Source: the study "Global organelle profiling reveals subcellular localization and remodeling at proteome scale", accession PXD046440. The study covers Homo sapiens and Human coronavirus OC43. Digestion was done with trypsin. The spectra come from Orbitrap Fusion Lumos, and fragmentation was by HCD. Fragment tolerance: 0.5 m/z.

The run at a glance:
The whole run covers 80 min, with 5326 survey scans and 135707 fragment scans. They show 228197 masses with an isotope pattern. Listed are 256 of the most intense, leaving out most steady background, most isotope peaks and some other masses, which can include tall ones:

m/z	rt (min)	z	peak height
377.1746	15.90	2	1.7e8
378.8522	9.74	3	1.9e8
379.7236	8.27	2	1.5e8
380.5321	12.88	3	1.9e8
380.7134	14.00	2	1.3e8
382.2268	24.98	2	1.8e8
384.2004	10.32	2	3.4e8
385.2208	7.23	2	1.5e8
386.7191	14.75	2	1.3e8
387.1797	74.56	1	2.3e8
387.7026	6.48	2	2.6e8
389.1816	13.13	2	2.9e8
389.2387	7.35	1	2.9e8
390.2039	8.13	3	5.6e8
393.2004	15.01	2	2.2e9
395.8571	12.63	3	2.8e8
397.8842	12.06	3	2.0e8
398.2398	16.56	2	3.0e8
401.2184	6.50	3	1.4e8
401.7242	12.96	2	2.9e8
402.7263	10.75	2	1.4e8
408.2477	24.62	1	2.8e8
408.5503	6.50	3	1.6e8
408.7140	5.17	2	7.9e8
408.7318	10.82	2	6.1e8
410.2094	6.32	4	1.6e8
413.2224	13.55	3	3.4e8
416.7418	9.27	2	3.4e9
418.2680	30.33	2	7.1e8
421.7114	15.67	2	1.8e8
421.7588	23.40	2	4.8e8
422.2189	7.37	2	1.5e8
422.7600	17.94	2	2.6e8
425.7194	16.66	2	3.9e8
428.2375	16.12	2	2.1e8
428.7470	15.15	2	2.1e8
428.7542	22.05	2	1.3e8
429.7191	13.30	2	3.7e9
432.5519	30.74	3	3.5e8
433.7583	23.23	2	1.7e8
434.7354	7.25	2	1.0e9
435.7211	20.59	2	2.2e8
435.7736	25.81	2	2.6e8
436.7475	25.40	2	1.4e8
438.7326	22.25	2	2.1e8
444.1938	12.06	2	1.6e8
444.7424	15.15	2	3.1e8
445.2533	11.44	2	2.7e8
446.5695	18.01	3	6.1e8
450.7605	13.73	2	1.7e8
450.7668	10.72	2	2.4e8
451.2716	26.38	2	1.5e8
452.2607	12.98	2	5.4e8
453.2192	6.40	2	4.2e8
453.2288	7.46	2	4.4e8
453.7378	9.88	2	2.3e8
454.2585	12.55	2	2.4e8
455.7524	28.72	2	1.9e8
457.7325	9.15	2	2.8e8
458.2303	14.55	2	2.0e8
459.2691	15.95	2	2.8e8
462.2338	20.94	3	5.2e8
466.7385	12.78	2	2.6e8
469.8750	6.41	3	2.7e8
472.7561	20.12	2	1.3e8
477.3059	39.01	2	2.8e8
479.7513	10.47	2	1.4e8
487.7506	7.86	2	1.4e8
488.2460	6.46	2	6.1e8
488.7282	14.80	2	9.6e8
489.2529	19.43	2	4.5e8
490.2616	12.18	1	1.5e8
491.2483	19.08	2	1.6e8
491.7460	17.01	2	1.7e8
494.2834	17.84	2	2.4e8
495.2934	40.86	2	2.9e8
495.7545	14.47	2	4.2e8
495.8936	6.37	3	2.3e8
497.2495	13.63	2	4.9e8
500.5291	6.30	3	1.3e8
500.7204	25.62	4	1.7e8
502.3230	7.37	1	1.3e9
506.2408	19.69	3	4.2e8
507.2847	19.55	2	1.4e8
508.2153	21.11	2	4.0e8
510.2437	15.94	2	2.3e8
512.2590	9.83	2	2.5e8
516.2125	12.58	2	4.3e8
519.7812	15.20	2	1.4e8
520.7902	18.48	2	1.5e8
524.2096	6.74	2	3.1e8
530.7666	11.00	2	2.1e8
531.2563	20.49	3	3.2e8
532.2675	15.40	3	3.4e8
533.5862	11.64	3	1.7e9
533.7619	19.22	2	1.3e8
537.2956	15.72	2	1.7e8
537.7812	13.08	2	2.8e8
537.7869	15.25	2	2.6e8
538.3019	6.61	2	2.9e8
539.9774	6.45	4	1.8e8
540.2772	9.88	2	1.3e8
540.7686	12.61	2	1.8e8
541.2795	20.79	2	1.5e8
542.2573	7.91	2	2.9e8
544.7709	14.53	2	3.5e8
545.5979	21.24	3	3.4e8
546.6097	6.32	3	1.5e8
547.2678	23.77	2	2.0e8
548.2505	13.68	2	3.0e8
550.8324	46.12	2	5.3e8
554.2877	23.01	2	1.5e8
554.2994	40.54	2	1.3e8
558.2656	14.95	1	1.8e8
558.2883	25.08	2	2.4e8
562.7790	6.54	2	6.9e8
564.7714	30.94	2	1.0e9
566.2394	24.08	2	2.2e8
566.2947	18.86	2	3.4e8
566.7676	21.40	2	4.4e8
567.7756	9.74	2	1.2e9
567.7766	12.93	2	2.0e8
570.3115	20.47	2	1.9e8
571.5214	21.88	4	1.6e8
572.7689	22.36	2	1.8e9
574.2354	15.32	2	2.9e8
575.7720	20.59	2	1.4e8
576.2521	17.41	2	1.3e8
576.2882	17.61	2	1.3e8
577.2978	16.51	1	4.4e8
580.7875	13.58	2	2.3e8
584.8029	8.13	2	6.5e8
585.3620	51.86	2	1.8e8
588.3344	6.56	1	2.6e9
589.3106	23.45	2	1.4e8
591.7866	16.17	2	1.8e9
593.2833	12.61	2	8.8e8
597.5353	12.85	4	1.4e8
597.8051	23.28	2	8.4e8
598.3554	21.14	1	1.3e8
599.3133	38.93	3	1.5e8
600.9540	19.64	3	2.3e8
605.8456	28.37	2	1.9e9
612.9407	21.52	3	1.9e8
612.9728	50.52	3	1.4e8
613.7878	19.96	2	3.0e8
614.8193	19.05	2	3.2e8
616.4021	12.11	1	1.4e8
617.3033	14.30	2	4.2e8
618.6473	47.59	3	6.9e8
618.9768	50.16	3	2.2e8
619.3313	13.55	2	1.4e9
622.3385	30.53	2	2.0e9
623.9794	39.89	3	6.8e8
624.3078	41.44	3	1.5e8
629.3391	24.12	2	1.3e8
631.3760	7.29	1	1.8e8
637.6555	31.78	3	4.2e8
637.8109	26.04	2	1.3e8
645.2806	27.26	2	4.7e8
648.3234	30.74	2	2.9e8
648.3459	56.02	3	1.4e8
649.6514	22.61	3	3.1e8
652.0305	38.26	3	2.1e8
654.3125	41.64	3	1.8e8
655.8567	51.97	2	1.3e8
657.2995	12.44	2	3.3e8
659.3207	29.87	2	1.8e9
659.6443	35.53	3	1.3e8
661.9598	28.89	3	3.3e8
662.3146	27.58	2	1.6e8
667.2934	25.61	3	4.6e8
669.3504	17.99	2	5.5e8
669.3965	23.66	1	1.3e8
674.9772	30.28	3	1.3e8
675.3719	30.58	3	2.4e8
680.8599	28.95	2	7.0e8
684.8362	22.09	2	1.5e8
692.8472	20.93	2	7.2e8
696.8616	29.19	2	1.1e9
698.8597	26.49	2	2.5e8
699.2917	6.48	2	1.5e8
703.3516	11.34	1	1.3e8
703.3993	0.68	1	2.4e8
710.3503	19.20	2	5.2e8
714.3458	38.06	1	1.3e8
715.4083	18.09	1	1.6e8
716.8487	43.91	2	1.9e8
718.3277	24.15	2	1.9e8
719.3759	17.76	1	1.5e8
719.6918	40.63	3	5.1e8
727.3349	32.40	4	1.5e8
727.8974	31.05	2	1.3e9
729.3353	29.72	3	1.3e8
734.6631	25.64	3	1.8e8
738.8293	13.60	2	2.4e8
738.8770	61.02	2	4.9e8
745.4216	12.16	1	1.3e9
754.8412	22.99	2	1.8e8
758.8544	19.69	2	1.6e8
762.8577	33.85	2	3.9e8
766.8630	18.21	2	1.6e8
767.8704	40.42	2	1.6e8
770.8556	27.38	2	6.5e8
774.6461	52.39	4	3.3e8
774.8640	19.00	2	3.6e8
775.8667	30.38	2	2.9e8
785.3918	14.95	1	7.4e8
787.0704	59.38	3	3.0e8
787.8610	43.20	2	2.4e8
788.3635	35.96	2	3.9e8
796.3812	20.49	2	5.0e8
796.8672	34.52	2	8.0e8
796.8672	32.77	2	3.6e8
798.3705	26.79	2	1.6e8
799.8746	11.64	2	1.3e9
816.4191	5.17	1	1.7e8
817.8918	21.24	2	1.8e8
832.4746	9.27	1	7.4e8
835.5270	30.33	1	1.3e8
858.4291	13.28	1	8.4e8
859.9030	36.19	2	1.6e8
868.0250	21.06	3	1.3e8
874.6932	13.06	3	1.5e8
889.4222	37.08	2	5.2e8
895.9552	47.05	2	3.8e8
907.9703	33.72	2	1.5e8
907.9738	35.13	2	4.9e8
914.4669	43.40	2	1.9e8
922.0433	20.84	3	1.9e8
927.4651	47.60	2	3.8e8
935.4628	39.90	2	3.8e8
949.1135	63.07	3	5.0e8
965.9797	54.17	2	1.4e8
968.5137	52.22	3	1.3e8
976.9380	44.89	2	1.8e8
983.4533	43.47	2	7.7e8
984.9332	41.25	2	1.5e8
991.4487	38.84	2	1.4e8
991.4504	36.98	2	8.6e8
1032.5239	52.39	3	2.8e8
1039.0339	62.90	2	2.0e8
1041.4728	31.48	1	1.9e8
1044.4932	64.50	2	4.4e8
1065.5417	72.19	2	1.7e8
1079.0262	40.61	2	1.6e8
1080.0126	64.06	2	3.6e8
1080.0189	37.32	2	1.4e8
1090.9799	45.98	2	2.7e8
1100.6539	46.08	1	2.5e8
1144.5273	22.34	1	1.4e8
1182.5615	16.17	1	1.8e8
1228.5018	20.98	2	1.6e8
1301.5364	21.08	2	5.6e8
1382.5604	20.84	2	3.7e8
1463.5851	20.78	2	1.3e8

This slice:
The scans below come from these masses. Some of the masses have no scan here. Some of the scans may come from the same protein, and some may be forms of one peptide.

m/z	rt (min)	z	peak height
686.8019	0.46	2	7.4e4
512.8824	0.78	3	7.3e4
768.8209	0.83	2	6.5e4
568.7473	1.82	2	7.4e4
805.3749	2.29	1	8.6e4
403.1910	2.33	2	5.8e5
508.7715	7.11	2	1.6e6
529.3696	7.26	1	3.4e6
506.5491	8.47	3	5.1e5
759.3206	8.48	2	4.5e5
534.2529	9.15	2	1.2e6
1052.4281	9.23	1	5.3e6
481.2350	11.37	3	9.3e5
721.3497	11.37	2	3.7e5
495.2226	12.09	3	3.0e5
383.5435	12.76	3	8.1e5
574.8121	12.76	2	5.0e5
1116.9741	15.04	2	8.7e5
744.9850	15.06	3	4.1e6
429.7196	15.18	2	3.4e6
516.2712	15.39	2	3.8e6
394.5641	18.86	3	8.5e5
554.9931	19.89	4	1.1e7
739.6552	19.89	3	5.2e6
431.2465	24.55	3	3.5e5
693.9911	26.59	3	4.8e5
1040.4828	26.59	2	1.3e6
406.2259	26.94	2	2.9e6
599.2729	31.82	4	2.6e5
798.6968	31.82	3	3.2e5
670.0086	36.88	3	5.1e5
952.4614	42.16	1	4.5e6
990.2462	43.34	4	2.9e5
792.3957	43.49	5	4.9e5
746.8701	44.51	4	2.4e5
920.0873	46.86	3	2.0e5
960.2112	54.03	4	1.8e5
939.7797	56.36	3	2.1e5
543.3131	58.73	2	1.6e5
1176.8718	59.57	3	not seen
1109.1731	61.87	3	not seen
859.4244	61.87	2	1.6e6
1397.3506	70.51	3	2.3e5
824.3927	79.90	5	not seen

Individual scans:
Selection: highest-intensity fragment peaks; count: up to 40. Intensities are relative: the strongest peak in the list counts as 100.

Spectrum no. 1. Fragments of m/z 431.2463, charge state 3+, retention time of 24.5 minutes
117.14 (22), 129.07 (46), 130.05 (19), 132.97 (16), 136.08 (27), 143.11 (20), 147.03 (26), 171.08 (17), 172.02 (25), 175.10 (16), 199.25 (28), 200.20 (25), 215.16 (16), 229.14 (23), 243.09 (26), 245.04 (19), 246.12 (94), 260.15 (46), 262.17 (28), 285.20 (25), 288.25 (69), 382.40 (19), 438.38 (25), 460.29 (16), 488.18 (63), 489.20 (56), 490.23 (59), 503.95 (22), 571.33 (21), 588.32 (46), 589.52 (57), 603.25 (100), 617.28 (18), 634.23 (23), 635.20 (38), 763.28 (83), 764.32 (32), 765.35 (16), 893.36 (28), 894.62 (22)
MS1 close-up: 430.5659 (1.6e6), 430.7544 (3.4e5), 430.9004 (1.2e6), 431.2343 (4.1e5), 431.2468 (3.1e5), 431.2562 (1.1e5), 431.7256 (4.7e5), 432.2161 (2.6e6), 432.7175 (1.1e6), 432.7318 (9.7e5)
Leading candidate: LEREEYVLLK
Confidence: 99%
Close rivals: none
Matched peaks: 589.52 y9^2; 260.15 y2; 129.07 y1-H2O; 635.20 y5; 893.36 y7; 136.08 immonium Y; 147.03 y1; 243.09 b2; 438.38 y7-H2O^2; 460.29 b7^2

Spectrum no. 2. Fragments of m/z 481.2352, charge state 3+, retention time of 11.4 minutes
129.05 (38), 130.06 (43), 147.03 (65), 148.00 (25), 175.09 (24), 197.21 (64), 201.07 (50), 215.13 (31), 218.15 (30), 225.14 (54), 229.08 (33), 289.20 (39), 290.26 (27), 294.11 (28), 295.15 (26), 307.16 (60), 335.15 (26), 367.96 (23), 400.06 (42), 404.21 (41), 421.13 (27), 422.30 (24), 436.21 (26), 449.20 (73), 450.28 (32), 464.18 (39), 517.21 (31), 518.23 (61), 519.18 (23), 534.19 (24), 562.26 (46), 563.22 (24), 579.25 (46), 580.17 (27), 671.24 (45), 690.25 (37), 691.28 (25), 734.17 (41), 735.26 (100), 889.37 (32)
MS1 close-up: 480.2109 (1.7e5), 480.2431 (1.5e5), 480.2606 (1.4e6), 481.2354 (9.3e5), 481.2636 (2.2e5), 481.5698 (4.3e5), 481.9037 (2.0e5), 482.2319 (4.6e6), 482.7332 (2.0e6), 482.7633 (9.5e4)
Leading candidate: ELSHLQSENDAAK
Confidence: 99%
Close rivals: none
Matched peaks: 449.20 b4-H2O; 147.03 y1; 518.23 y5; 225.14 b2-H2O; 562.26 b5-H2O; 404.21 y4; 734.17 y7; 289.20 y3; 129.05 y1-H2O; 215.13 a2; 218.15 y2; 519.18 y5 isotope; 367.96 y7^2

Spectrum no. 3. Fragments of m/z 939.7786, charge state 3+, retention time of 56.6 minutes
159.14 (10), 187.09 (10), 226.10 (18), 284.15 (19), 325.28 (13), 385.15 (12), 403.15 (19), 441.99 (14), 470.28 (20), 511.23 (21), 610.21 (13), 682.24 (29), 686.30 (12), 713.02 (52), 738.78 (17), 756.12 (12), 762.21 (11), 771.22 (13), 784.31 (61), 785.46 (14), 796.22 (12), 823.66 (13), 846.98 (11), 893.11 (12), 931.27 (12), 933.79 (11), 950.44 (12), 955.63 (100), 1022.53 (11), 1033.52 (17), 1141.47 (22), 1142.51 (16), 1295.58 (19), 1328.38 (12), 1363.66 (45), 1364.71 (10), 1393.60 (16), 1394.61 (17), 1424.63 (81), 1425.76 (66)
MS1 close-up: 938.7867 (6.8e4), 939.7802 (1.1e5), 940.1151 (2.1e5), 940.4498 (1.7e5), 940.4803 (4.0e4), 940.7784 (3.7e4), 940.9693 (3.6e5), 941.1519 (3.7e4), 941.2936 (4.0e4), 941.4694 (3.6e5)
Leading candidate: RS(+79.97)M(+15.99)SLIPTSPQVPGEWPSPEELGAR
Confidence: 65%
Close rivals: RSM(+15.99)S(+79.97)LIPTSPQVPGEWPSPEELGAR 25%
Matched peaks (best match): 955.63 y9; 1424.63 y13; 1425.76 y13 isotope; 784.31 b6; 713.02 y13^2; 1141.47 y10; 1295.58 b12-H3PO4; 226.10 b2-H3PO4; 1394.61 b12 isotope; 1142.51 y10 isotope; 1393.60 b12; 785.46 b6 isotope; 771.22 y7; 686.30 b6-H3PO4; 933.79 parent-H2O^3; 762.21 y14^2; 187.09 b3-H3PO4^2; 159.14 immonium W

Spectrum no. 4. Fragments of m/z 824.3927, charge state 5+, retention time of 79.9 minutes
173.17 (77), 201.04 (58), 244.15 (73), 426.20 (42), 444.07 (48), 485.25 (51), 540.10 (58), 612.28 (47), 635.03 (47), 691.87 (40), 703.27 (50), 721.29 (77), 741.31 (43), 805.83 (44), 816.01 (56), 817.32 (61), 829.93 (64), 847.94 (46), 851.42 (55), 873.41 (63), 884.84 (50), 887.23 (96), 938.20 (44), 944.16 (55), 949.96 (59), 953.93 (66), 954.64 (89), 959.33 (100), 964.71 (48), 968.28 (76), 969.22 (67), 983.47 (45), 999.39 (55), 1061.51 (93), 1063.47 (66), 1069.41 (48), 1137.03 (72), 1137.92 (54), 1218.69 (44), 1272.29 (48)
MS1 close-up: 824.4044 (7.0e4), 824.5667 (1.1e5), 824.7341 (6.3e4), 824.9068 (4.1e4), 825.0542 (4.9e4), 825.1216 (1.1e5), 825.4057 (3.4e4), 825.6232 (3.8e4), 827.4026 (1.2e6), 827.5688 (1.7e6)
Leading candidate: unknown

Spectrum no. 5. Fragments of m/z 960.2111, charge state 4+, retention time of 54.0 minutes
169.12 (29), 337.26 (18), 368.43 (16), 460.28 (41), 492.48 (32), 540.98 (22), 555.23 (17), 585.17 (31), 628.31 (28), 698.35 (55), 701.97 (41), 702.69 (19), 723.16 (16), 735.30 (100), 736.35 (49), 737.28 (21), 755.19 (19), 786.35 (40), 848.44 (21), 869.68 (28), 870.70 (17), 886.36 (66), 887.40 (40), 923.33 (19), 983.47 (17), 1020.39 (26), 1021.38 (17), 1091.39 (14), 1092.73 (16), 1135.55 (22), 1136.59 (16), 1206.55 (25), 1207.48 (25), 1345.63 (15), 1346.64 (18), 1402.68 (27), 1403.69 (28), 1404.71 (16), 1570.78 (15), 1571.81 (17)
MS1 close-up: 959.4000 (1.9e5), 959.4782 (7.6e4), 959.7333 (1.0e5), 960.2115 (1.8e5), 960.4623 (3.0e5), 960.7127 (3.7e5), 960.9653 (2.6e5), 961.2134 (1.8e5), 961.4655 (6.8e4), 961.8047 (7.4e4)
Leading candidate: DPPAVENYPPPPAPAPTDGSEPAPAPVADGDIPSQFTR
Confidence: 90%
Close rivals: none
Matched peaks: 735.30 y6; 886.36 b8; 736.35 y6 isotope; 701.97 y13^2; 887.40 b8 isotope; 786.35 y15^2; 492.48 b9^2; 1403.69 y13 isotope; 1402.68 y13; 1020.39 y9; 1206.55 y11; 1135.55 y10; 540.98 b10^2; 848.44 y7; 983.47 b9; 1571.81 y15 isotope; 1021.38 y9 isotope; 368.43 y6^2; 1136.59 y10 isotope; 1345.63 b13; 1570.78 y15

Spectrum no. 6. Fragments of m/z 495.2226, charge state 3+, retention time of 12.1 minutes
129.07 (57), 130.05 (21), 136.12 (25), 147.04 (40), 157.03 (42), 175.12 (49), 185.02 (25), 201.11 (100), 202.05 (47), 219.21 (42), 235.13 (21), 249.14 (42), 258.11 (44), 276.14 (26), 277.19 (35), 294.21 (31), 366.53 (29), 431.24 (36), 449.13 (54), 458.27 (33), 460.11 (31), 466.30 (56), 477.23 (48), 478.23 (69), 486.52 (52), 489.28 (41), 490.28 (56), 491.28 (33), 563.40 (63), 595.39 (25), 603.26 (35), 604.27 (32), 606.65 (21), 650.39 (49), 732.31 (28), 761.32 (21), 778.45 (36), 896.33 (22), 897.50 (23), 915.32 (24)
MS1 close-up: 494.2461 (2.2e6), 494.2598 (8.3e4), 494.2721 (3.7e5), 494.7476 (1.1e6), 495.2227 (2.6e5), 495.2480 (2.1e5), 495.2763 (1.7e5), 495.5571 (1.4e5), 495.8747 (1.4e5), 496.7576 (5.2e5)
Leading candidate: SPSSPIHEEDEEK
Confidence: 99%
Close rivals: none
Matched peaks: 563.40 y9^2; 129.07 y1-H2O; 466.30 y12^3; 650.39 y11^2; 157.03 a2; 489.28 parent-H2O^3; 147.04 y1; 778.45 y6; 458.27 y7^2; 276.14 y2; 185.02 b2; 915.32 y7; 761.32 y6-NH3; 606.65 y10^2

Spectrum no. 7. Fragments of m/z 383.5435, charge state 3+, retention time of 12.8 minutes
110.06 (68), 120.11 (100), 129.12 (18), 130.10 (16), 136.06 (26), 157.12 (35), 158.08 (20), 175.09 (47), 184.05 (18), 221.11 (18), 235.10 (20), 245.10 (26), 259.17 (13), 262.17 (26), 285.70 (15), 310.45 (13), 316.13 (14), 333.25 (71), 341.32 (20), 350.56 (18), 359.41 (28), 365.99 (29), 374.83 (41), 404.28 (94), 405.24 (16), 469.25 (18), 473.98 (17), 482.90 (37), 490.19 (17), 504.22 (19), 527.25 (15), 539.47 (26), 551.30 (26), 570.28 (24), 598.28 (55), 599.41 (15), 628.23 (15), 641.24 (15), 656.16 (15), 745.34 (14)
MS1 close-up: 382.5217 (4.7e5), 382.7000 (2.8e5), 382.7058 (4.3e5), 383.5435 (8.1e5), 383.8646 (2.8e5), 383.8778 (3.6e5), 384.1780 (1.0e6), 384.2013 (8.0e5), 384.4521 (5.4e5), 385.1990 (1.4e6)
Leading candidate: ALRQEFAASR
Confidence: 99%
Close rivals: none
Matched peaks: 120.11 immonium F; 404.28 y4; 333.25 y3; 598.28 b5; 175.09 y1; 482.90 y8^2; 157.12 a2 or y1-H2O; 539.47 y9^2; 551.30 y5; 262.17 y2; 245.10 y2-NH3; 341.32 b3; 235.10 b4^2; 469.25 b4; 405.24 y4 isotope; 599.41 b5 isotope; 745.34 b6; 316.13 y3-NH3

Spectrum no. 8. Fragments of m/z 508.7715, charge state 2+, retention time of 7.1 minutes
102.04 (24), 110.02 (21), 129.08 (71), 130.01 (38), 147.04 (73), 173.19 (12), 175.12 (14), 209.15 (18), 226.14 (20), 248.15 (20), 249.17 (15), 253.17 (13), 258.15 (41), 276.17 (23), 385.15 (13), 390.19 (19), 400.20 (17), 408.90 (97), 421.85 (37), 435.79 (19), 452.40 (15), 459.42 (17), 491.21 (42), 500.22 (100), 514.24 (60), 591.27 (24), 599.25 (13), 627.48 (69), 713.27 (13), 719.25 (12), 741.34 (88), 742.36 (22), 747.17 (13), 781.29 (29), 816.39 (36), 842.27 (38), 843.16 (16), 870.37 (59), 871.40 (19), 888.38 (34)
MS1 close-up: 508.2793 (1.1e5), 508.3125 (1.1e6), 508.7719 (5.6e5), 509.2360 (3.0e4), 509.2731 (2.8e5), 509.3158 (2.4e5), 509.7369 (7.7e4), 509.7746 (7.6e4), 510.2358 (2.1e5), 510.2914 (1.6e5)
Leading candidate: LRDEINEK
Confidence: 99%
Close rivals: none
Matched peaks: 500.22 parent-H2O^2; 741.34 b6; 147.04 y1; 129.08 y1-H2O; 514.24 b4; 870.37 b7; 276.17 y2; 742.36 b6 isotope; 435.79 b7^2; 871.40 b7 isotope; 390.19 y3; 452.40 y7^2; 385.15 b3; 253.17 b2-NH3

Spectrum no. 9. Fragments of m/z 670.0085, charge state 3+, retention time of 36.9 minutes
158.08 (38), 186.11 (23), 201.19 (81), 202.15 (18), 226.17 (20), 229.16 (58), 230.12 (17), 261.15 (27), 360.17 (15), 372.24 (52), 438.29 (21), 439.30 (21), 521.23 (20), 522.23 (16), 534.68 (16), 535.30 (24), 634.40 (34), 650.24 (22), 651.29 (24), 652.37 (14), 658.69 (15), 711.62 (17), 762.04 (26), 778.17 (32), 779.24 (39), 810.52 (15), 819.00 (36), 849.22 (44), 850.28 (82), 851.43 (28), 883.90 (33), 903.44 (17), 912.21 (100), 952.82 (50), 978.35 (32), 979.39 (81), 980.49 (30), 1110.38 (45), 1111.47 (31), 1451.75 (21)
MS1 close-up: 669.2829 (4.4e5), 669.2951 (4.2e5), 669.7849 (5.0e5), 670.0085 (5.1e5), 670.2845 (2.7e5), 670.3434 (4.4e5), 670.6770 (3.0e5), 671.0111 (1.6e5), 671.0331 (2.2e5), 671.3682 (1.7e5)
Leading candidate: NAGENTFLREEIVYPQK
Confidence: 99%
Close rivals: none
Matched peaks: 912.21 y15^2; 372.24 y3; 158.08 a2; 819.00 y13^2 or b14^2; 634.40 y5; 883.90 y14^2; 762.04 y12^2; 535.30 y4; 186.11 b2; 226.17 b3-NH3; 903.44 y15-NH3^2 or y15-H2O^2; 711.62 y11^2

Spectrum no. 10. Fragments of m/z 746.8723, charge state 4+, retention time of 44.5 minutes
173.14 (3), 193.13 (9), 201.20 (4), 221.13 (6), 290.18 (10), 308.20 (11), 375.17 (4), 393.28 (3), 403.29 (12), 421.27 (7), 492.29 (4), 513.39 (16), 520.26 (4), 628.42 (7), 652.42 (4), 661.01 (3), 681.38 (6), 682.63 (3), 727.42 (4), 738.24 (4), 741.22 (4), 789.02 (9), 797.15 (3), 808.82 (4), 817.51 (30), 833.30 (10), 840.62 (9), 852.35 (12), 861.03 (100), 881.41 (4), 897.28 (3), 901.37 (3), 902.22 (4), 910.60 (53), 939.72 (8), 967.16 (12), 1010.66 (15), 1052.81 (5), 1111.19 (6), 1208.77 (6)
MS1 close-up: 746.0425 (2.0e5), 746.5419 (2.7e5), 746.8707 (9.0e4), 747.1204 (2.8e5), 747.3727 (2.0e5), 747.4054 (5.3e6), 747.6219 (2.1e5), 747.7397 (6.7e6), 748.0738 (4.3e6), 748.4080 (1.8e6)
Leading candidate: no peptide assigned

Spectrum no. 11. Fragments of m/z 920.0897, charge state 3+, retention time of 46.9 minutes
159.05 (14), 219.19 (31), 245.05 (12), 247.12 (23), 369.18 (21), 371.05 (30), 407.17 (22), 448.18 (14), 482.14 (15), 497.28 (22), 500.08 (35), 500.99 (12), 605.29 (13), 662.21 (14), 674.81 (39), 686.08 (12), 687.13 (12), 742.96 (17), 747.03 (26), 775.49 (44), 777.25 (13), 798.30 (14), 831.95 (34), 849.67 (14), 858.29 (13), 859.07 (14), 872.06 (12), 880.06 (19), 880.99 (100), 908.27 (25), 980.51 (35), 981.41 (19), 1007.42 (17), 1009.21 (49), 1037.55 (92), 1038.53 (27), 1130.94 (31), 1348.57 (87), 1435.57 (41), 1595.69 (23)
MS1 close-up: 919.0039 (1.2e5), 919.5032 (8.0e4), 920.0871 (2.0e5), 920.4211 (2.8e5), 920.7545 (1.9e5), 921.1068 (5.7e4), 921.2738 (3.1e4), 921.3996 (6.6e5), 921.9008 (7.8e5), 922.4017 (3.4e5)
Leading candidate: (-17.03)-QGSDEWGGPAELGPGEAGPGWQDKPPR
Confidence: 90%
Close rivals: none
Matched peaks: 500.08 b5; 371.05 b4; 497.28 y4; 369.18 y3; 482.14 b5-H2O; 159.05 immonium W; 605.29 y11^2; 500.99 b5 isotope

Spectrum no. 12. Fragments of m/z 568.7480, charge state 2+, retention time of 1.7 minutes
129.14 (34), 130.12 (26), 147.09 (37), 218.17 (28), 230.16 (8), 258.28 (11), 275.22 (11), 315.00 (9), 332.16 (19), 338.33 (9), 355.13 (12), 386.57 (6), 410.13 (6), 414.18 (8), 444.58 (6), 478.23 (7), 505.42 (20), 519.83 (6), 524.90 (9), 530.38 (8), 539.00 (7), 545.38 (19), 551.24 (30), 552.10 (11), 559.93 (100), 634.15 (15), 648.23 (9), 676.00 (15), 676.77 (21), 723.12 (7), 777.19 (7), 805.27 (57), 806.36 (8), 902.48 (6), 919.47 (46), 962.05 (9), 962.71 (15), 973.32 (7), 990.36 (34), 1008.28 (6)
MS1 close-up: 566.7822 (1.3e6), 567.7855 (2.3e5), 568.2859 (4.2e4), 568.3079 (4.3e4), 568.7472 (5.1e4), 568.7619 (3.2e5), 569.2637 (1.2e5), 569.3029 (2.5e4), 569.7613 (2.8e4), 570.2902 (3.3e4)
Leading candidate: QENMETEQK
Confidence: 99%
Close rivals: none
Matched peaks: 559.93 parent-H2O^2; 147.09 y1; 990.36 b8; 129.14 y1-H2O; 505.42 y4; 634.15 y5; 355.13 b3-NH3; 275.22 y2; 258.28 b2 or y2-NH3; 230.16 a2; 973.32 b8-NH3; 1008.28 y8

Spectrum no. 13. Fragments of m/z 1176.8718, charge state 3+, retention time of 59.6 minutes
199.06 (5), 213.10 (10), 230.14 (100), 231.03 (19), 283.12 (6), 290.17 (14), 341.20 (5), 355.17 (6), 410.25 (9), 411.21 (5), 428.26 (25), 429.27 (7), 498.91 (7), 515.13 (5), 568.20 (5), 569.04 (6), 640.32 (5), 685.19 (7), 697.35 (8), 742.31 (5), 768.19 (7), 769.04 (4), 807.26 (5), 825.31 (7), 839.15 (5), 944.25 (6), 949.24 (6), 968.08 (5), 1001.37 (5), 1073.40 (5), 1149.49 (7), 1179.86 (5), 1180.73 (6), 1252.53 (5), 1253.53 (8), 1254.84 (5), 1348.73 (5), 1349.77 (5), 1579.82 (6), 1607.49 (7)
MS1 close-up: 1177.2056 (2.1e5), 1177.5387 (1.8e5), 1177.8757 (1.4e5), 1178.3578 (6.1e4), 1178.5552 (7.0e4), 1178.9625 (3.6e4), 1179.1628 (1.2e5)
Leading candidate: DDQGSTVGNGDQHPLGLDEDLLGPGVAEGEGAPTPN
Confidence: 60%
Close rivals: none
Matched peaks: 230.14 y2; 428.26 y4; 213.10 y2-NH3 or b2-H2O; 410.25 y4-H2O; 429.27 y4 isotope; 1348.73 y15-NH3; 1252.53 y14; 1349.77 y15-NH3 isotope; 1073.40 b21-H2O^2; 341.20 b3-H2O

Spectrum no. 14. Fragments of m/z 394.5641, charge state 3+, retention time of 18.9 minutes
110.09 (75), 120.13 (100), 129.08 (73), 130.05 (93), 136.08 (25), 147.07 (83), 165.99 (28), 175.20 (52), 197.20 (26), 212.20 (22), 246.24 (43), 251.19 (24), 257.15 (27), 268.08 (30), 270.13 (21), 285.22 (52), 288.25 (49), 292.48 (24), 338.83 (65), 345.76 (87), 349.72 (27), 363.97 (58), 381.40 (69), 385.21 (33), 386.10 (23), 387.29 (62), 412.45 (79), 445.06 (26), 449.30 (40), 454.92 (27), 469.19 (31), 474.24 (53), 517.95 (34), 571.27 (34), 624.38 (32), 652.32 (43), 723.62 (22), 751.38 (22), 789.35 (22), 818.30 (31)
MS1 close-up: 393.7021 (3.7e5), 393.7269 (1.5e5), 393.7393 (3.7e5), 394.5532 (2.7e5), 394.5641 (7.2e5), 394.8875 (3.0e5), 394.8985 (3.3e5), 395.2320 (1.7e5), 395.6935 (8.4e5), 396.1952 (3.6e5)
Leading candidate: FHGDRIPIVK
Confidence: 99%
Close rivals: none
Matched peaks: 120.13 immonium F; 345.76 y9^3; 147.07 y1; 412.45 b7^2; 110.09 immonium H; 129.08 y1-H2O; 363.97 b6^2; 285.22 b2 or y5^2; 246.24 y2; 449.30 y8^2; 517.95 y9^2; 469.19 b8^2; 257.15 a2

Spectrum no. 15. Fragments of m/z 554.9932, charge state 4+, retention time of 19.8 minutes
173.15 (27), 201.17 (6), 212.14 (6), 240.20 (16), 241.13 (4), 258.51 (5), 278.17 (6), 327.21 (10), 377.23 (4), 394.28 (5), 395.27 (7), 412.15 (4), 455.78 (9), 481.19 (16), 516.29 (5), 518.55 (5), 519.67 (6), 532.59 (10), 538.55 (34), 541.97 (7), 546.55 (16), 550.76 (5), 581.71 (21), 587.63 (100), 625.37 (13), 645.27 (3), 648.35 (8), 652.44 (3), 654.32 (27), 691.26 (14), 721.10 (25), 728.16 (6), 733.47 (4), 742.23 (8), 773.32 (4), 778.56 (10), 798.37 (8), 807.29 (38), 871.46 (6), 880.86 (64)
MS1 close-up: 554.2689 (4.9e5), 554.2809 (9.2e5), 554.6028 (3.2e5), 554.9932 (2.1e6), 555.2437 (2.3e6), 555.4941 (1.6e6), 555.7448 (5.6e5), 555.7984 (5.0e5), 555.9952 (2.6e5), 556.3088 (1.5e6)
Leading candidate: EQSIFGDHRDEEEETHMK
Confidence: 99%
Close rivals: none
Matched peaks: 587.63 y14^3; 880.86 y14^2; 807.29 y13^2; 538.55 y13^3; 173.15 b3^2; 654.32 y16^3; 721.10 y11^2; 240.20 b2-H2O; 481.19 y11^3; 691.26 b17^3 or y17-NH3^3; 625.37 y15^3; 327.21 b3-H2O; 778.56 y12^2; 871.46 y14-H2O^2; 278.17 y2; 516.29 y4; 652.44 y10^2

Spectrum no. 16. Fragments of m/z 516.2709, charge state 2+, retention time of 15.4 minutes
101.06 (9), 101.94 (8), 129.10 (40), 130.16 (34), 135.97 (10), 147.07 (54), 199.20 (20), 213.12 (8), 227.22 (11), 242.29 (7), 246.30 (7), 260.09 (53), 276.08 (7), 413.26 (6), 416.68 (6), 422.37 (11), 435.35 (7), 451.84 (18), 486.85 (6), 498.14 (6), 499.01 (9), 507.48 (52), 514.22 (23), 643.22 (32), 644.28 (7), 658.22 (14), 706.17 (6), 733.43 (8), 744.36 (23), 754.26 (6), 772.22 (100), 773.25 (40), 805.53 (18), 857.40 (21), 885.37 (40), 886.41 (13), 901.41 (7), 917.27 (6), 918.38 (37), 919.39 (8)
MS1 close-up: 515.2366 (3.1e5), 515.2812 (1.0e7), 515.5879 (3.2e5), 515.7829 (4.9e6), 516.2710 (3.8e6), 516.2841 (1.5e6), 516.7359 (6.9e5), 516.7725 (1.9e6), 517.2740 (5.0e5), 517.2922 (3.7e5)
Leading candidate: ERLDEELK
Confidence: 85%
Close rivals: none
Matched peaks: 772.22 b6; 147.07 y1; 260.09 y2; 507.48 parent-H2O^2; 773.25 b6 isotope; 885.37 b7; 129.10 y1-H2O; 643.22 b5; 514.22 b4; 744.36 a6; 857.40 a7; 451.84 y7^2; 886.41 b7 isotope; 644.28 b5 isotope; 754.26 b6-H2O

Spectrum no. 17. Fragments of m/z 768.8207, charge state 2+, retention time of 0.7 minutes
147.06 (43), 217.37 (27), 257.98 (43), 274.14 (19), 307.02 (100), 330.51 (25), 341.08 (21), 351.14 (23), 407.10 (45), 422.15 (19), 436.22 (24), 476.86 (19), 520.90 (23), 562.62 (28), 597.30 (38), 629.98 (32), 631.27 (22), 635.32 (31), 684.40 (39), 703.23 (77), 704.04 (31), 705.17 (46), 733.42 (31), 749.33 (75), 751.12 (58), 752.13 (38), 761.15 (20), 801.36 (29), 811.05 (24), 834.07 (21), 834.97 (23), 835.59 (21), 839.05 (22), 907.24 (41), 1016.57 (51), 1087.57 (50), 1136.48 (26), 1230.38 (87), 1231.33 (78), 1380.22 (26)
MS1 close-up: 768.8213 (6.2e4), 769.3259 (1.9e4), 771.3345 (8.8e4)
Leading candidate: RGDEGDGGSGQVDC(+57.02)K
Confidence: 90%
Close rivals: none
Matched peaks: 307.02 y2; 1230.38 b13; 1231.33 b13 isotope; 147.06 y1; 907.24 y9; 629.98 b6; 1380.22 y14; 520.90 y4; 631.27 y5-H2O; 422.15 y3

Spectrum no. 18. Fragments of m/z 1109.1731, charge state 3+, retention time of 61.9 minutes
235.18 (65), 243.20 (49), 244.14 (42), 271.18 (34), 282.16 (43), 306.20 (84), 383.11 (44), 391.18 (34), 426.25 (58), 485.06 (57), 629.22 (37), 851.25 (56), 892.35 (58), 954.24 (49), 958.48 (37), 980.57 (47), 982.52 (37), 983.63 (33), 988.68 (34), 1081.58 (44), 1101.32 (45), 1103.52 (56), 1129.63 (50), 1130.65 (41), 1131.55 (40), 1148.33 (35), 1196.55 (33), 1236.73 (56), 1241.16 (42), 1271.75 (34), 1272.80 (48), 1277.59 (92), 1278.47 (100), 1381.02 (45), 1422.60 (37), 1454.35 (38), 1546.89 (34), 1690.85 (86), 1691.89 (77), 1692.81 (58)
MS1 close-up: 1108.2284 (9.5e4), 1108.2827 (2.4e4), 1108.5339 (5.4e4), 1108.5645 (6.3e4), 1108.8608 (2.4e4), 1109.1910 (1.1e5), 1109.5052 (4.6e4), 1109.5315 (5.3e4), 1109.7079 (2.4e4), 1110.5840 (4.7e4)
Leading candidate: YAALFSQMSYEEMM(+15.99)TLTEQHLESQNVTK
Confidence: 25%
Close rivals: YAALFSQMSYEEM(+15.99)MTLTEQHLESQNVTK 25%; YAALFSQM(+15.99)SYEEMMTLTEQHLESQNVTK 10%
Matched peaks (best match): 306.20 b3; 235.18 b2; 1103.52 parent-H2O^3; 1381.02 y23^2; 1454.35 y24^2

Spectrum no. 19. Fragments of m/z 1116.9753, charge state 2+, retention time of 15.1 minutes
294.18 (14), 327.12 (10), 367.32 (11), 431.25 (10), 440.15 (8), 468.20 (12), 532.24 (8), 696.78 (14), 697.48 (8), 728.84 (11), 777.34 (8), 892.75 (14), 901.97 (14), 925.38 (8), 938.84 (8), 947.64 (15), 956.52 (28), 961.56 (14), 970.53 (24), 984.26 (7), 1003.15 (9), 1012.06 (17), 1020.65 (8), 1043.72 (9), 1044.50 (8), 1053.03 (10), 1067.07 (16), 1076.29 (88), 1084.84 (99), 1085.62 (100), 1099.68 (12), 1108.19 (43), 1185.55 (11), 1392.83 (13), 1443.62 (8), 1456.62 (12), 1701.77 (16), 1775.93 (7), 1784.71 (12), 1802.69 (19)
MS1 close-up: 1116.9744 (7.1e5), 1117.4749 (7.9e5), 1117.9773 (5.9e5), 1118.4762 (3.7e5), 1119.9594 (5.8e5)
Against scan 15, this peptide measures about 15.99 Da heavier. Moved by the same mass, divided by the ion's charge: that scan's y2 to 294.18, y4 to 532.24, y11^2 to 728.84.
Leading candidate: EQSIFGDHRDEEEETHM(+15.99)K
Confidence: 90%
Close rivals: none
Matched peaks: 1108.19 parent-H2O^2; 970.53 b16^2; 1802.69 b15; 1701.77 b14; 901.97 b15^2; 961.56 b16-H2O^2; 294.18 y2; 1784.71 b15-H2O; 1456.62 y11; 728.84 y11^2; 1185.55 b10; 431.25 y3; 327.12 b3-H2O; 440.15 b4-H2O; 777.34 b7; 532.24 y4; 1443.62 b12; 1775.93 y14

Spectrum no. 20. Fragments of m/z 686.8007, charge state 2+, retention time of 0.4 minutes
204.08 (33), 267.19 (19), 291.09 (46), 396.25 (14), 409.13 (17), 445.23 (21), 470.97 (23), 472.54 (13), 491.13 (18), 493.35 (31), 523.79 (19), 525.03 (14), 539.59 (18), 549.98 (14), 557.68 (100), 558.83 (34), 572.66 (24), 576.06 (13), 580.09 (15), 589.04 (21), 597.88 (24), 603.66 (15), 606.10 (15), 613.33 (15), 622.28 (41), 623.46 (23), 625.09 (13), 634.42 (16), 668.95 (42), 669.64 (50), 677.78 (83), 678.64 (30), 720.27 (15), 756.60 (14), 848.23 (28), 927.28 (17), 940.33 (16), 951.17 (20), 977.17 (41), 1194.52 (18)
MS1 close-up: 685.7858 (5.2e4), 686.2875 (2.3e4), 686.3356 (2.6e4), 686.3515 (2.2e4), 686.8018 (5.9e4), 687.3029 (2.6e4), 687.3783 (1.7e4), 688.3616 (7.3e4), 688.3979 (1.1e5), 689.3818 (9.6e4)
Leading candidate: EEHEQNDSISGK
Confidence: 99%
Close rivals: none
Matched peaks: 557.68 y10^2; 677.78 parent-H2O^2; 291.09 y3; 622.28 y11^2; 977.17 y9; 204.08 y2; 848.23 y8; 951.17 b8-H2O; 491.13 y5; 606.10 y6; 720.27 y7; 396.25 b3; 625.09 a5

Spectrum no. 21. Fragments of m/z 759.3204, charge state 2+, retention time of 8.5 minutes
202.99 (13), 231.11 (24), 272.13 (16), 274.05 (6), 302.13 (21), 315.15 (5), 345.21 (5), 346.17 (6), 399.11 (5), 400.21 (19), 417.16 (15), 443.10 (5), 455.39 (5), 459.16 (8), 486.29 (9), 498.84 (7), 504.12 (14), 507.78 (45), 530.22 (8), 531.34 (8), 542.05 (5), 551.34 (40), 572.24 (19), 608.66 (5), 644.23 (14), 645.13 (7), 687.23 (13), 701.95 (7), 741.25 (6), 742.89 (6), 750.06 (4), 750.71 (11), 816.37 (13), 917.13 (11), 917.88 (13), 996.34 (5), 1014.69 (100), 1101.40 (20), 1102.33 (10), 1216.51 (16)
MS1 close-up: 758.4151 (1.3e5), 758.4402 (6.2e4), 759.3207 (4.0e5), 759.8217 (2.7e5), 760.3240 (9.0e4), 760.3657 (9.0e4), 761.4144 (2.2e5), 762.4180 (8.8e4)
Leading candidate: DDADSPTEDGDKPR
Confidence: 99%
Close rivals: none
Matched peaks: 1014.69 y9; 507.78 y9^2; 551.34 y10^2; 231.11 b2; 302.13 b3; 1101.40 y10; 400.21 y3; 572.24 y5; 272.13 y2; 1216.51 y11; 417.16 b4; 504.12 b5; 644.23 y12^2; 816.37 y7; 687.23 y6; 202.99 a2; 917.13 y8; 1102.33 y10 isotope; 486.29 b5-H2O; 459.16 y8^2; 498.84 y9-H2O^2; 701.95 y13^2; 274.05 a3; 608.66 y11^2; 996.34 y9-H2O; 399.11 b4-H2O

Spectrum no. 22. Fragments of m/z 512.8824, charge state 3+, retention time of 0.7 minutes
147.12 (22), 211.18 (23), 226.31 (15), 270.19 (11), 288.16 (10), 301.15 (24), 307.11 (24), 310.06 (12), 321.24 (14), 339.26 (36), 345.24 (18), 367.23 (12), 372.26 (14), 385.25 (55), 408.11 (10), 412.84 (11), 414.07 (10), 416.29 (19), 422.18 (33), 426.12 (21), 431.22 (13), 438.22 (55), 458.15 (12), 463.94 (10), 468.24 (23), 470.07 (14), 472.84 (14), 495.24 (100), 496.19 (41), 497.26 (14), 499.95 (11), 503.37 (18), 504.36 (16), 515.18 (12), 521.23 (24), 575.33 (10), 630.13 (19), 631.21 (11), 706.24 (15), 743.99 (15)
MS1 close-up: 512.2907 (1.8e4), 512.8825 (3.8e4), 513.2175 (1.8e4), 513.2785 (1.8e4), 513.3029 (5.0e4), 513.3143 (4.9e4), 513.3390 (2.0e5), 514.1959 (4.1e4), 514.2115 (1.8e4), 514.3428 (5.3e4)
The same neutral mass as scan 17, in a different charge state and at about the same time. Recurring here: scan 17's b6, y1, y2, y3 and y4.
Leading candidate: RGDEGDGGSGQVDC(+57.02)K
Confidence: 99%
Close rivals: none
Matched peaks: 422.18 y3; 521.23 y4; 301.15 a3; 307.11 y2; 147.12 y1; 426.12 y8^2; 416.29 b9^2; 630.13 b6; 706.24 y6; 515.18 b5; 458.15 b4

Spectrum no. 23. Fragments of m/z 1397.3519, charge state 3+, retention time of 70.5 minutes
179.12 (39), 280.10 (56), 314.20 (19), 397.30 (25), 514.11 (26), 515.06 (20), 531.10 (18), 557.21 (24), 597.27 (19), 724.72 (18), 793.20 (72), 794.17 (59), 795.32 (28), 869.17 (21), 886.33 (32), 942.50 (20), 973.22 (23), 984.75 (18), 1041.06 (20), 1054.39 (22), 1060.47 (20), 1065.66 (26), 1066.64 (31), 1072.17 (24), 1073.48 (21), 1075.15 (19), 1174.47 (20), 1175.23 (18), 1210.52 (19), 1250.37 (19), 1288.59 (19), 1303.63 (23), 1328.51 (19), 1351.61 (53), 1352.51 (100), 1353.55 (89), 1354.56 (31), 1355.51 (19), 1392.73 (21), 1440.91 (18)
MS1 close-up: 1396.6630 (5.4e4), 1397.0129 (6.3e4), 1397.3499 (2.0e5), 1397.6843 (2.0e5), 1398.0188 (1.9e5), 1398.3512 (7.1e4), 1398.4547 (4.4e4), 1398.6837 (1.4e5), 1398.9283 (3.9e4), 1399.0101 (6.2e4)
Leading candidate: none found

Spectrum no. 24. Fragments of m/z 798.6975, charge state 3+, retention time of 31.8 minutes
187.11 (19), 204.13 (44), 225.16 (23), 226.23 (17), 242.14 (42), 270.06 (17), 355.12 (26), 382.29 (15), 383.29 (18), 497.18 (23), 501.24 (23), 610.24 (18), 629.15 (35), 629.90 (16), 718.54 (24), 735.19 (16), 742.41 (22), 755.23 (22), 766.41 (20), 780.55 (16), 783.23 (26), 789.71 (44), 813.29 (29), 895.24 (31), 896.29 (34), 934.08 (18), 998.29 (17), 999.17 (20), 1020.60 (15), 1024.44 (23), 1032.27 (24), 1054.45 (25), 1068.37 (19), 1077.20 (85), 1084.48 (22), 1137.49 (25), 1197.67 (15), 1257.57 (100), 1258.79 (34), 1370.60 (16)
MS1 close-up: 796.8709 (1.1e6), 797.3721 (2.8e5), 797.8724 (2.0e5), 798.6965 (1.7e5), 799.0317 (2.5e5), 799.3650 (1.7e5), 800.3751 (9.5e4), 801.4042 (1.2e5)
Leading candidate: LQNGDLDHMIPQHC(+57.02)SSELDGK
Confidence: 90%
Close rivals: none
Matched peaks: 1257.57 y11; 1077.20 y19^2; 204.13 y2; 242.14 b2; 629.15 y11^2; 895.24 y8; 1137.49 b10; 718.54 y19^3; 1024.44 b9; 225.16 b2-NH3; 187.11 y2-NH3; 934.08 y16^2; 735.19 y7; 1370.60 y12

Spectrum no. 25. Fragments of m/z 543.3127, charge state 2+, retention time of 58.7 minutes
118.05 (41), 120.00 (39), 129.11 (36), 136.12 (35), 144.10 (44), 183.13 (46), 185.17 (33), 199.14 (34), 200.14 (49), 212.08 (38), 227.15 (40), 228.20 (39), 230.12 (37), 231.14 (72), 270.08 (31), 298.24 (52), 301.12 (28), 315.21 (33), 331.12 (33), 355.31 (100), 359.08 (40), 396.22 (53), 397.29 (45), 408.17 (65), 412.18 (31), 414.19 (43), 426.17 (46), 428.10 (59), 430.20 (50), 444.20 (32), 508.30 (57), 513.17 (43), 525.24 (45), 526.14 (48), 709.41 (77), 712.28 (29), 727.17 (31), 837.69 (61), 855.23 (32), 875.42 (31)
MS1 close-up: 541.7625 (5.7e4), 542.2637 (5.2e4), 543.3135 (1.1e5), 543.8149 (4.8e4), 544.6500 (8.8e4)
Leading candidate: (+57.02)-GPTISLTQIV
Confidence: 55%
Close rivals: none
Matched peaks: 231.14 y2; 408.17 b4-H2O; 426.17 b4; 513.17 b5; 118.05 y1; 359.08 y3; 212.08 b2

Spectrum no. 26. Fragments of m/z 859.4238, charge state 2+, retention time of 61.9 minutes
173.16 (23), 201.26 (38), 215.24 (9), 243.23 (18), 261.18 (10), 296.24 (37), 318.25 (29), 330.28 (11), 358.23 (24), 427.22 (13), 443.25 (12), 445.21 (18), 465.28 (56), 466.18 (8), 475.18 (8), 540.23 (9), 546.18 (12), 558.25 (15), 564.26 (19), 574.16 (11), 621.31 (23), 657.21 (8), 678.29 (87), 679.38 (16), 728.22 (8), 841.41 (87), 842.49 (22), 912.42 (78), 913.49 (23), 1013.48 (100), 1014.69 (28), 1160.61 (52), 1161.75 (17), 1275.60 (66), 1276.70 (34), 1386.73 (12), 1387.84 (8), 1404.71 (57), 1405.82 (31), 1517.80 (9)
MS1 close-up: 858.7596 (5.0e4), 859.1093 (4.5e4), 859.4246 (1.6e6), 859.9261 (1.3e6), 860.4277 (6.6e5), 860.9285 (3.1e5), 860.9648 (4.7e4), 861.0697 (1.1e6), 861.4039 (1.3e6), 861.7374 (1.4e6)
Leading candidate: LSIEDFTAYGGVFGNK
Confidence: 99%
Close rivals: none
Matched peaks: 1013.48 y10; 841.41 y8; 678.29 y7; 912.42 y9; 1275.60 y12; 1404.71 y13; 465.28 y4; 1160.61 y11; 201.26 b2; 296.24 b3-H2O; 1276.70 y12 isotope; 1405.82 y13 isotope; 318.25 y3; 173.16 a2; 913.49 y9 isotope; 621.31 y6; 842.49 y8 isotope; 564.26 y5; 243.23 y2-H2O; 1161.75 y11 isotope; 679.38 y7 isotope; 558.25 b5; 443.25 b4; 261.18 y2; 1517.80 y14; 540.23 b5-H2O; 466.18 y4 isotope

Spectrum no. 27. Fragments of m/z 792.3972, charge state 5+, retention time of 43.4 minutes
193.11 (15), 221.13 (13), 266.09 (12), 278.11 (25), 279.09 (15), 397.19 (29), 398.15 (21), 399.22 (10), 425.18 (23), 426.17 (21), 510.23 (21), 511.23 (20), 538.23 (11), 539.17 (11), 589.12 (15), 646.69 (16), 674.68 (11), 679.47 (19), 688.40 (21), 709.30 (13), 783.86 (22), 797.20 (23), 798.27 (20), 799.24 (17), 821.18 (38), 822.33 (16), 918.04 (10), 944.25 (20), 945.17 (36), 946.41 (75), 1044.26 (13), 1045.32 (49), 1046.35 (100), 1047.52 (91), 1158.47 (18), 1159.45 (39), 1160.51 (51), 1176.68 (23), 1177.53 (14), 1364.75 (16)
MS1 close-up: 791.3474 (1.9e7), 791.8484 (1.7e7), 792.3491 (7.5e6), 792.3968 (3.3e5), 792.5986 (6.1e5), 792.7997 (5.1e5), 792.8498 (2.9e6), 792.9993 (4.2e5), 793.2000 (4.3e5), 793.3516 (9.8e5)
Leading candidate: ENGHVPFHPSSSVPPAINSIGSNANTGLPC(+57.02)QIHPSPLK
Confidence: 90%
Close rivals: none
Matched peaks: 1046.35 y20^2; 946.41 y18^2; 1159.45 y22^2; 821.18 b16^2; 1176.68 y10; 797.20 y23^3; 688.40 b13^2; 1158.47 y10-H2O; 589.12 y10^2; 1177.53 y10 isotope; 709.30 b21^3

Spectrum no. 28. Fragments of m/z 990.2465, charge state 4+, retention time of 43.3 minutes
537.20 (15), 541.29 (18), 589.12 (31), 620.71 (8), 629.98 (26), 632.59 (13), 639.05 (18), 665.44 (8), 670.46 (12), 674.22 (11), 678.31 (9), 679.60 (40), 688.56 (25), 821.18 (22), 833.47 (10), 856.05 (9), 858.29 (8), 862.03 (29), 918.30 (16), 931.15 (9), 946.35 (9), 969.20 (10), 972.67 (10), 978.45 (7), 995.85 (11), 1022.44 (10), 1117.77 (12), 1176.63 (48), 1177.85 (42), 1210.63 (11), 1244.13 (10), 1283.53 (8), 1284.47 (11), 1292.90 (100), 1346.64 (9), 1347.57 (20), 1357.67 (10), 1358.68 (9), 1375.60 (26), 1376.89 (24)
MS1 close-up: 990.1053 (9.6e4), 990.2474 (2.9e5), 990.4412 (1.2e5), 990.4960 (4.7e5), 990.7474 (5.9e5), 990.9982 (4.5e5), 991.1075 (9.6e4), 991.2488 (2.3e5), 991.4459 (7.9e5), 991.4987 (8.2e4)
The same neutral mass as scan 27, at another charge and at about the same time. Shared peaks include that scan's b13^2, y10 and y10^2.
Leading candidate: ENGHVPFHPSSSVPPAINSIGSNANTGLPC(+57.02)QIHPSPLK
Confidence: 90%
Close rivals: none
Matched peaks: 1176.63 y10; 589.12 y10^2; 862.03 y25^3; 1375.60 b13; 688.56 b13^2; 1347.57 a13; 541.29 y5; 639.05 b12^2; 918.30 b8; 537.20 b5; 1244.13 y24^2; 1357.67 b13-H2O; 1358.68 b13-H2O isotope; 1346.64 y12; 678.31 y6; 978.45 b19^2

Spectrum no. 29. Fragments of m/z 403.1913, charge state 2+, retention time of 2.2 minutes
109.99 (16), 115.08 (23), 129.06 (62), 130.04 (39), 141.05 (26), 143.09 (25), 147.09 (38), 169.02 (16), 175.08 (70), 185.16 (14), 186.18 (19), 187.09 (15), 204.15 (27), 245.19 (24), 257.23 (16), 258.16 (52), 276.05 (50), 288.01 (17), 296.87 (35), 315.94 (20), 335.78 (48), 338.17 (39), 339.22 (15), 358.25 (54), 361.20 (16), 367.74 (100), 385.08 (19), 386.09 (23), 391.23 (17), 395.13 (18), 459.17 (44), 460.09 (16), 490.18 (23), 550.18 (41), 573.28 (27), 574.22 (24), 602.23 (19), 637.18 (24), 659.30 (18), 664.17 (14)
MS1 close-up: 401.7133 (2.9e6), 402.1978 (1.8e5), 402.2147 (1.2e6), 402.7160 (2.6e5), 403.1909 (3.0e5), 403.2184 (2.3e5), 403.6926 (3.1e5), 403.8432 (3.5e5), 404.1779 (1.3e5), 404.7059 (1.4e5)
Leading candidate: APM(+15.99)VDEK
Confidence: 99%
Close rivals: none
Matched peaks: 367.74 y6^2; 129.06 y1-H2O; 276.05 y2; 147.09 y1; 141.05 a2; 637.18 y5; 490.18 y4; 315.94 b3; 659.30 b6; 391.23 y3; 288.01 a3; 169.02 b2

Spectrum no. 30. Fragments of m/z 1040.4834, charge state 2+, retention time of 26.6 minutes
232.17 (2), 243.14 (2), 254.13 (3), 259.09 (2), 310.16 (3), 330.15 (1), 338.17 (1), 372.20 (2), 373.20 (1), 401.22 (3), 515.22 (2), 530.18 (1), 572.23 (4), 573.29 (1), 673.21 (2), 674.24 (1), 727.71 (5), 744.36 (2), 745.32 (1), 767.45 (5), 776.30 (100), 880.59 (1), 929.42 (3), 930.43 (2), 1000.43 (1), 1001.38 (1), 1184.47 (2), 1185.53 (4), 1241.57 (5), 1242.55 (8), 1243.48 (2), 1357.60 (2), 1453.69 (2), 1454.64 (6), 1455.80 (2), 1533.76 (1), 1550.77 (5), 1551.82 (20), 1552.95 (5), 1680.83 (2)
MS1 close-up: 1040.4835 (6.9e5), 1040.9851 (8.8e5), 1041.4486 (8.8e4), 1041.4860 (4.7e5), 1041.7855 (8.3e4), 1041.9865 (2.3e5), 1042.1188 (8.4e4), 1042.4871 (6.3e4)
Leading candidate: ASLEEPPDGPSAGQATGPGEGR
Confidence: 99%
Close rivals: none
Matched peaks: 776.30 y17^2; 1550.77 y17; 1241.57 y14; 572.23 y6; 929.42 y10; 254.13 b3-H2O; 401.22 b4; 673.21 y7; 1453.69 y16; 232.17 y2; 1184.47 y13; 744.36 y8; 515.22 y5; 674.24 y7 isotope; 745.32 y8 isotope; 573.29 y6 isotope

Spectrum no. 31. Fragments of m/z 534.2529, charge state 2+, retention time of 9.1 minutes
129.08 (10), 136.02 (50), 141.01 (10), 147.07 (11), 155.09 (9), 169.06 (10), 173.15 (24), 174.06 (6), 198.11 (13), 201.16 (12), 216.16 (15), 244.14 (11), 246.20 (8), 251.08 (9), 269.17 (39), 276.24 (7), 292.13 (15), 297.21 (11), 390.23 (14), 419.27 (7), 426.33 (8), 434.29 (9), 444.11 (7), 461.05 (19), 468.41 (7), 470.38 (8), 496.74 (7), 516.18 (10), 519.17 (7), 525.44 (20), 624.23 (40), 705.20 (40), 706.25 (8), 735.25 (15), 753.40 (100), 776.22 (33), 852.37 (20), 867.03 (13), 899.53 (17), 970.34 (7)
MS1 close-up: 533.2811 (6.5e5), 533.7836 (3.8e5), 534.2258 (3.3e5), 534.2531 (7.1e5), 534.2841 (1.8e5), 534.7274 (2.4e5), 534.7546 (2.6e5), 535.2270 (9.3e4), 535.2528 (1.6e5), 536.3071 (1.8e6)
Leading candidate: GGTVEYANEK
Confidence: 99%
Close rivals: none
Matched peaks: 753.40 y6; 136.02 immonium Y; 624.23 y5; 852.37 y7; 525.44 parent-H2O^2; 461.05 y4; 216.16 b3; 735.25 y6-H2O; 390.23 y3; 198.11 b3-H2O; 297.21 b4-H2O; 147.07 y1; 129.08 y1-H2O; 426.33 b5-H2O; 276.24 y2; 496.74 y9-H2O^2; 468.41 y8-H2O^2

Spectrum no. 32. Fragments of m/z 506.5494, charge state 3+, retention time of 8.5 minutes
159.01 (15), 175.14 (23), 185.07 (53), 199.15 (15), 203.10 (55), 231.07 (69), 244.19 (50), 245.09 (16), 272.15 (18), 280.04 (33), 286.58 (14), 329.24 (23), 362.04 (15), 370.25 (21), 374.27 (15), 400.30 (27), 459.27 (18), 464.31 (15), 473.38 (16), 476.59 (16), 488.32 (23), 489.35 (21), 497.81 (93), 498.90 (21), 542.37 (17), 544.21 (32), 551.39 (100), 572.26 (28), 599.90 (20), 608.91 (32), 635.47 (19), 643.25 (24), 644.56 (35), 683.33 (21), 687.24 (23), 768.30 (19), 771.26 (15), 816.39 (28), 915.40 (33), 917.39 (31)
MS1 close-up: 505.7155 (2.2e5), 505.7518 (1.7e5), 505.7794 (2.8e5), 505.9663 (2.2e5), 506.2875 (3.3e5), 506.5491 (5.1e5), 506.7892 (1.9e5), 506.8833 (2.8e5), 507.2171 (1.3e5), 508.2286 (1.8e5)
The same neutral mass as scan 21, in a different charge state and at about the same time. Recurring here: that scan's y5, y6, y7, y8, y8^2, y10^2, y11^2 and y12^2.
Leading candidate: DDADSPTEDGDKPR
Confidence: 99%
Close rivals: none
Matched peaks: 551.39 y10^2; 231.07 b2; 203.10 a2; 644.56 y12^2; 608.91 y11^2; 917.39 y8; 816.39 y7; 572.26 y5; 400.30 y3; 687.24 y6; 175.14 y1; 599.90 y11-H2O^2; 635.47 y12-H2O^2; 459.27 y8^2; 272.15 y2; 542.37 y10-H2O^2

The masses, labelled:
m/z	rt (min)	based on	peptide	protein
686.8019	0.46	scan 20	EEHEQNDSISGK	PHF3
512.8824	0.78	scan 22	RGDEGDGGSGQVDC(+57.02)K	CUL7
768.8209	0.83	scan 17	RGDEGDGGSGQVDC(+57.02)K	CUL7
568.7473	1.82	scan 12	QENMETEQK	KIF5A
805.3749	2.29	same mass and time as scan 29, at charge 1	APM(+15.99)VDEK	SLC39A14
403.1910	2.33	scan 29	APM(+15.99)VDEK	SLC39A14
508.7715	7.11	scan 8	LRDEINEK	KIF5A
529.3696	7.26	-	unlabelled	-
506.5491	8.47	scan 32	DDADSPTEDGDKPR	MGRN1
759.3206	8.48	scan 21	DDADSPTEDGDKPR	MGRN1
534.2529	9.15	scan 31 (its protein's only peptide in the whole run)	GGTVEYANEK	PIEZO1 (rests on one peptide)
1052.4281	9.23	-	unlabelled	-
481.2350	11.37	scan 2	ELSHLQSENDAAK	KIF5A
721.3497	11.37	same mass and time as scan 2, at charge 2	ELSHLQSENDAAK	KIF5A
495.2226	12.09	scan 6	SPSSPIHEEDEEK	MGRN1
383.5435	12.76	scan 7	ALRQEFAASR	PAM16 (or a close relative)
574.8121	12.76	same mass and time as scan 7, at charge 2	ALRQEFAASR	PAM16 (or a close relative)
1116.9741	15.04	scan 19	EQSIFGDHRDEEEETHM(+15.99)K	DBN1
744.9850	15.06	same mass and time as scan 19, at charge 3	EQSIFGDHRDEEEETHM(+15.99)K	DBN1
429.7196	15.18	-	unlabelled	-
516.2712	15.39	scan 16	ERLDEELK	PAM16 (or a close relative)
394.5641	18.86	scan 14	FHGDRIPIVK	B3GLCT
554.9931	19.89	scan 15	EQSIFGDHRDEEEETHMK	DBN1
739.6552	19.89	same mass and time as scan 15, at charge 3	EQSIFGDHRDEEEETHMK	DBN1
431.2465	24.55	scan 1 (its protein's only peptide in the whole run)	LEREEYVLLK	ESRRA (rests on one peptide)
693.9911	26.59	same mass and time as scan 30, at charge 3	ASLEEPPDGPSAGQATGPGEGR	PTDSS2
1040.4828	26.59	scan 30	ASLEEPPDGPSAGQATGPGEGR	PTDSS2
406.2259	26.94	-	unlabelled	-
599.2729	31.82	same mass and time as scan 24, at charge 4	LQNGDLDHMIPQHC(+57.02)SSELDGK	SLC39A14
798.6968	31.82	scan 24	LQNGDLDHMIPQHC(+57.02)SSELDGK	SLC39A14
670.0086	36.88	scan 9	NAGENTFLREEIVYPQK	XPR1
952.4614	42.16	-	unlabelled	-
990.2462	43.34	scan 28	ENGHVPFHPSSSVPPAINSIGSNANTGLPC(+57.02)QIHPSPLK	SAMD4B
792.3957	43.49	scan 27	ENGHVPFHPSSSVPPAINSIGSNANTGLPC(+57.02)QIHPSPLK	SAMD4B
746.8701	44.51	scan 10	unlabelled	-
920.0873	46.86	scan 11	(-17.03)-QGSDEWGGPAELGPGEAGPGWQDKPPR	SAMD4B
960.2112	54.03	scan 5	DPPAVENYPPPPAPAPTDGSEPAPAPVADGDIPSQFTR	SAMD4B
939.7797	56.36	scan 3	RS(+79.97)M(+15.99)SLIPTSPQVPGEWPSPEELGAR (site uncertain)	SAMD4B
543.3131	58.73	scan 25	(+57.02)-GPTISLTQIV (uncertain)	ATP6AP1, if the peptide is right
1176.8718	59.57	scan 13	DDQGSTVGNGDQHPLGLDEDLLGPGVAEGEGAPTPN (uncertain)	PTDSS2, if the peptide is right
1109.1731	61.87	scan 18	YAALFSQMSYEEMM(+15.99)TLTEQHLESQNVTK (only a guess)	SAMD4B, if the peptide is right
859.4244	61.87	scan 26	LSIEDFTAYGGVFGNK	ATP6AP1
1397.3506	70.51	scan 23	unlabelled	-
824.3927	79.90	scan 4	unlabelled	-

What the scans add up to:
- Scans 2, 8 and 12: 3 peptides of Kinesin heavy chain isoform 5A (KIF5A, Q12840). These scans cover residues 215-223, 469-481 and 717-724 of its 1032 residues.
- Scans 3, 5, 11, 27 and 28: 4 peptides of Protein Smaug homolog 2 (SAMD4B, Q5PRF9). These scans cover residues 170-259 and 440-477 of its 694 residues. Scan 18 may belong here too.
- Scans 6, 21 and 32: 2 peptides of E3 ubiquitin-protein ligase MGRN1 (MGRN1, O60291). These scans cover residues 102-115 and 457-469 of its 552 residues.
- Scans 7 and 16: 2 peptides of Mitochondrial import inner membrane translocase subunit TIM16 (PAM16, Q9Y3D7). These scans cover residues 23-32 and 103-110 of its 125 residues. Each could also come from a close relative.
- Scans 24 and 29: 2 peptides of Metal cation symporter ZIP14 (SLC39A14, Q15043). These scans cover residues 277-304 of its 492 residues.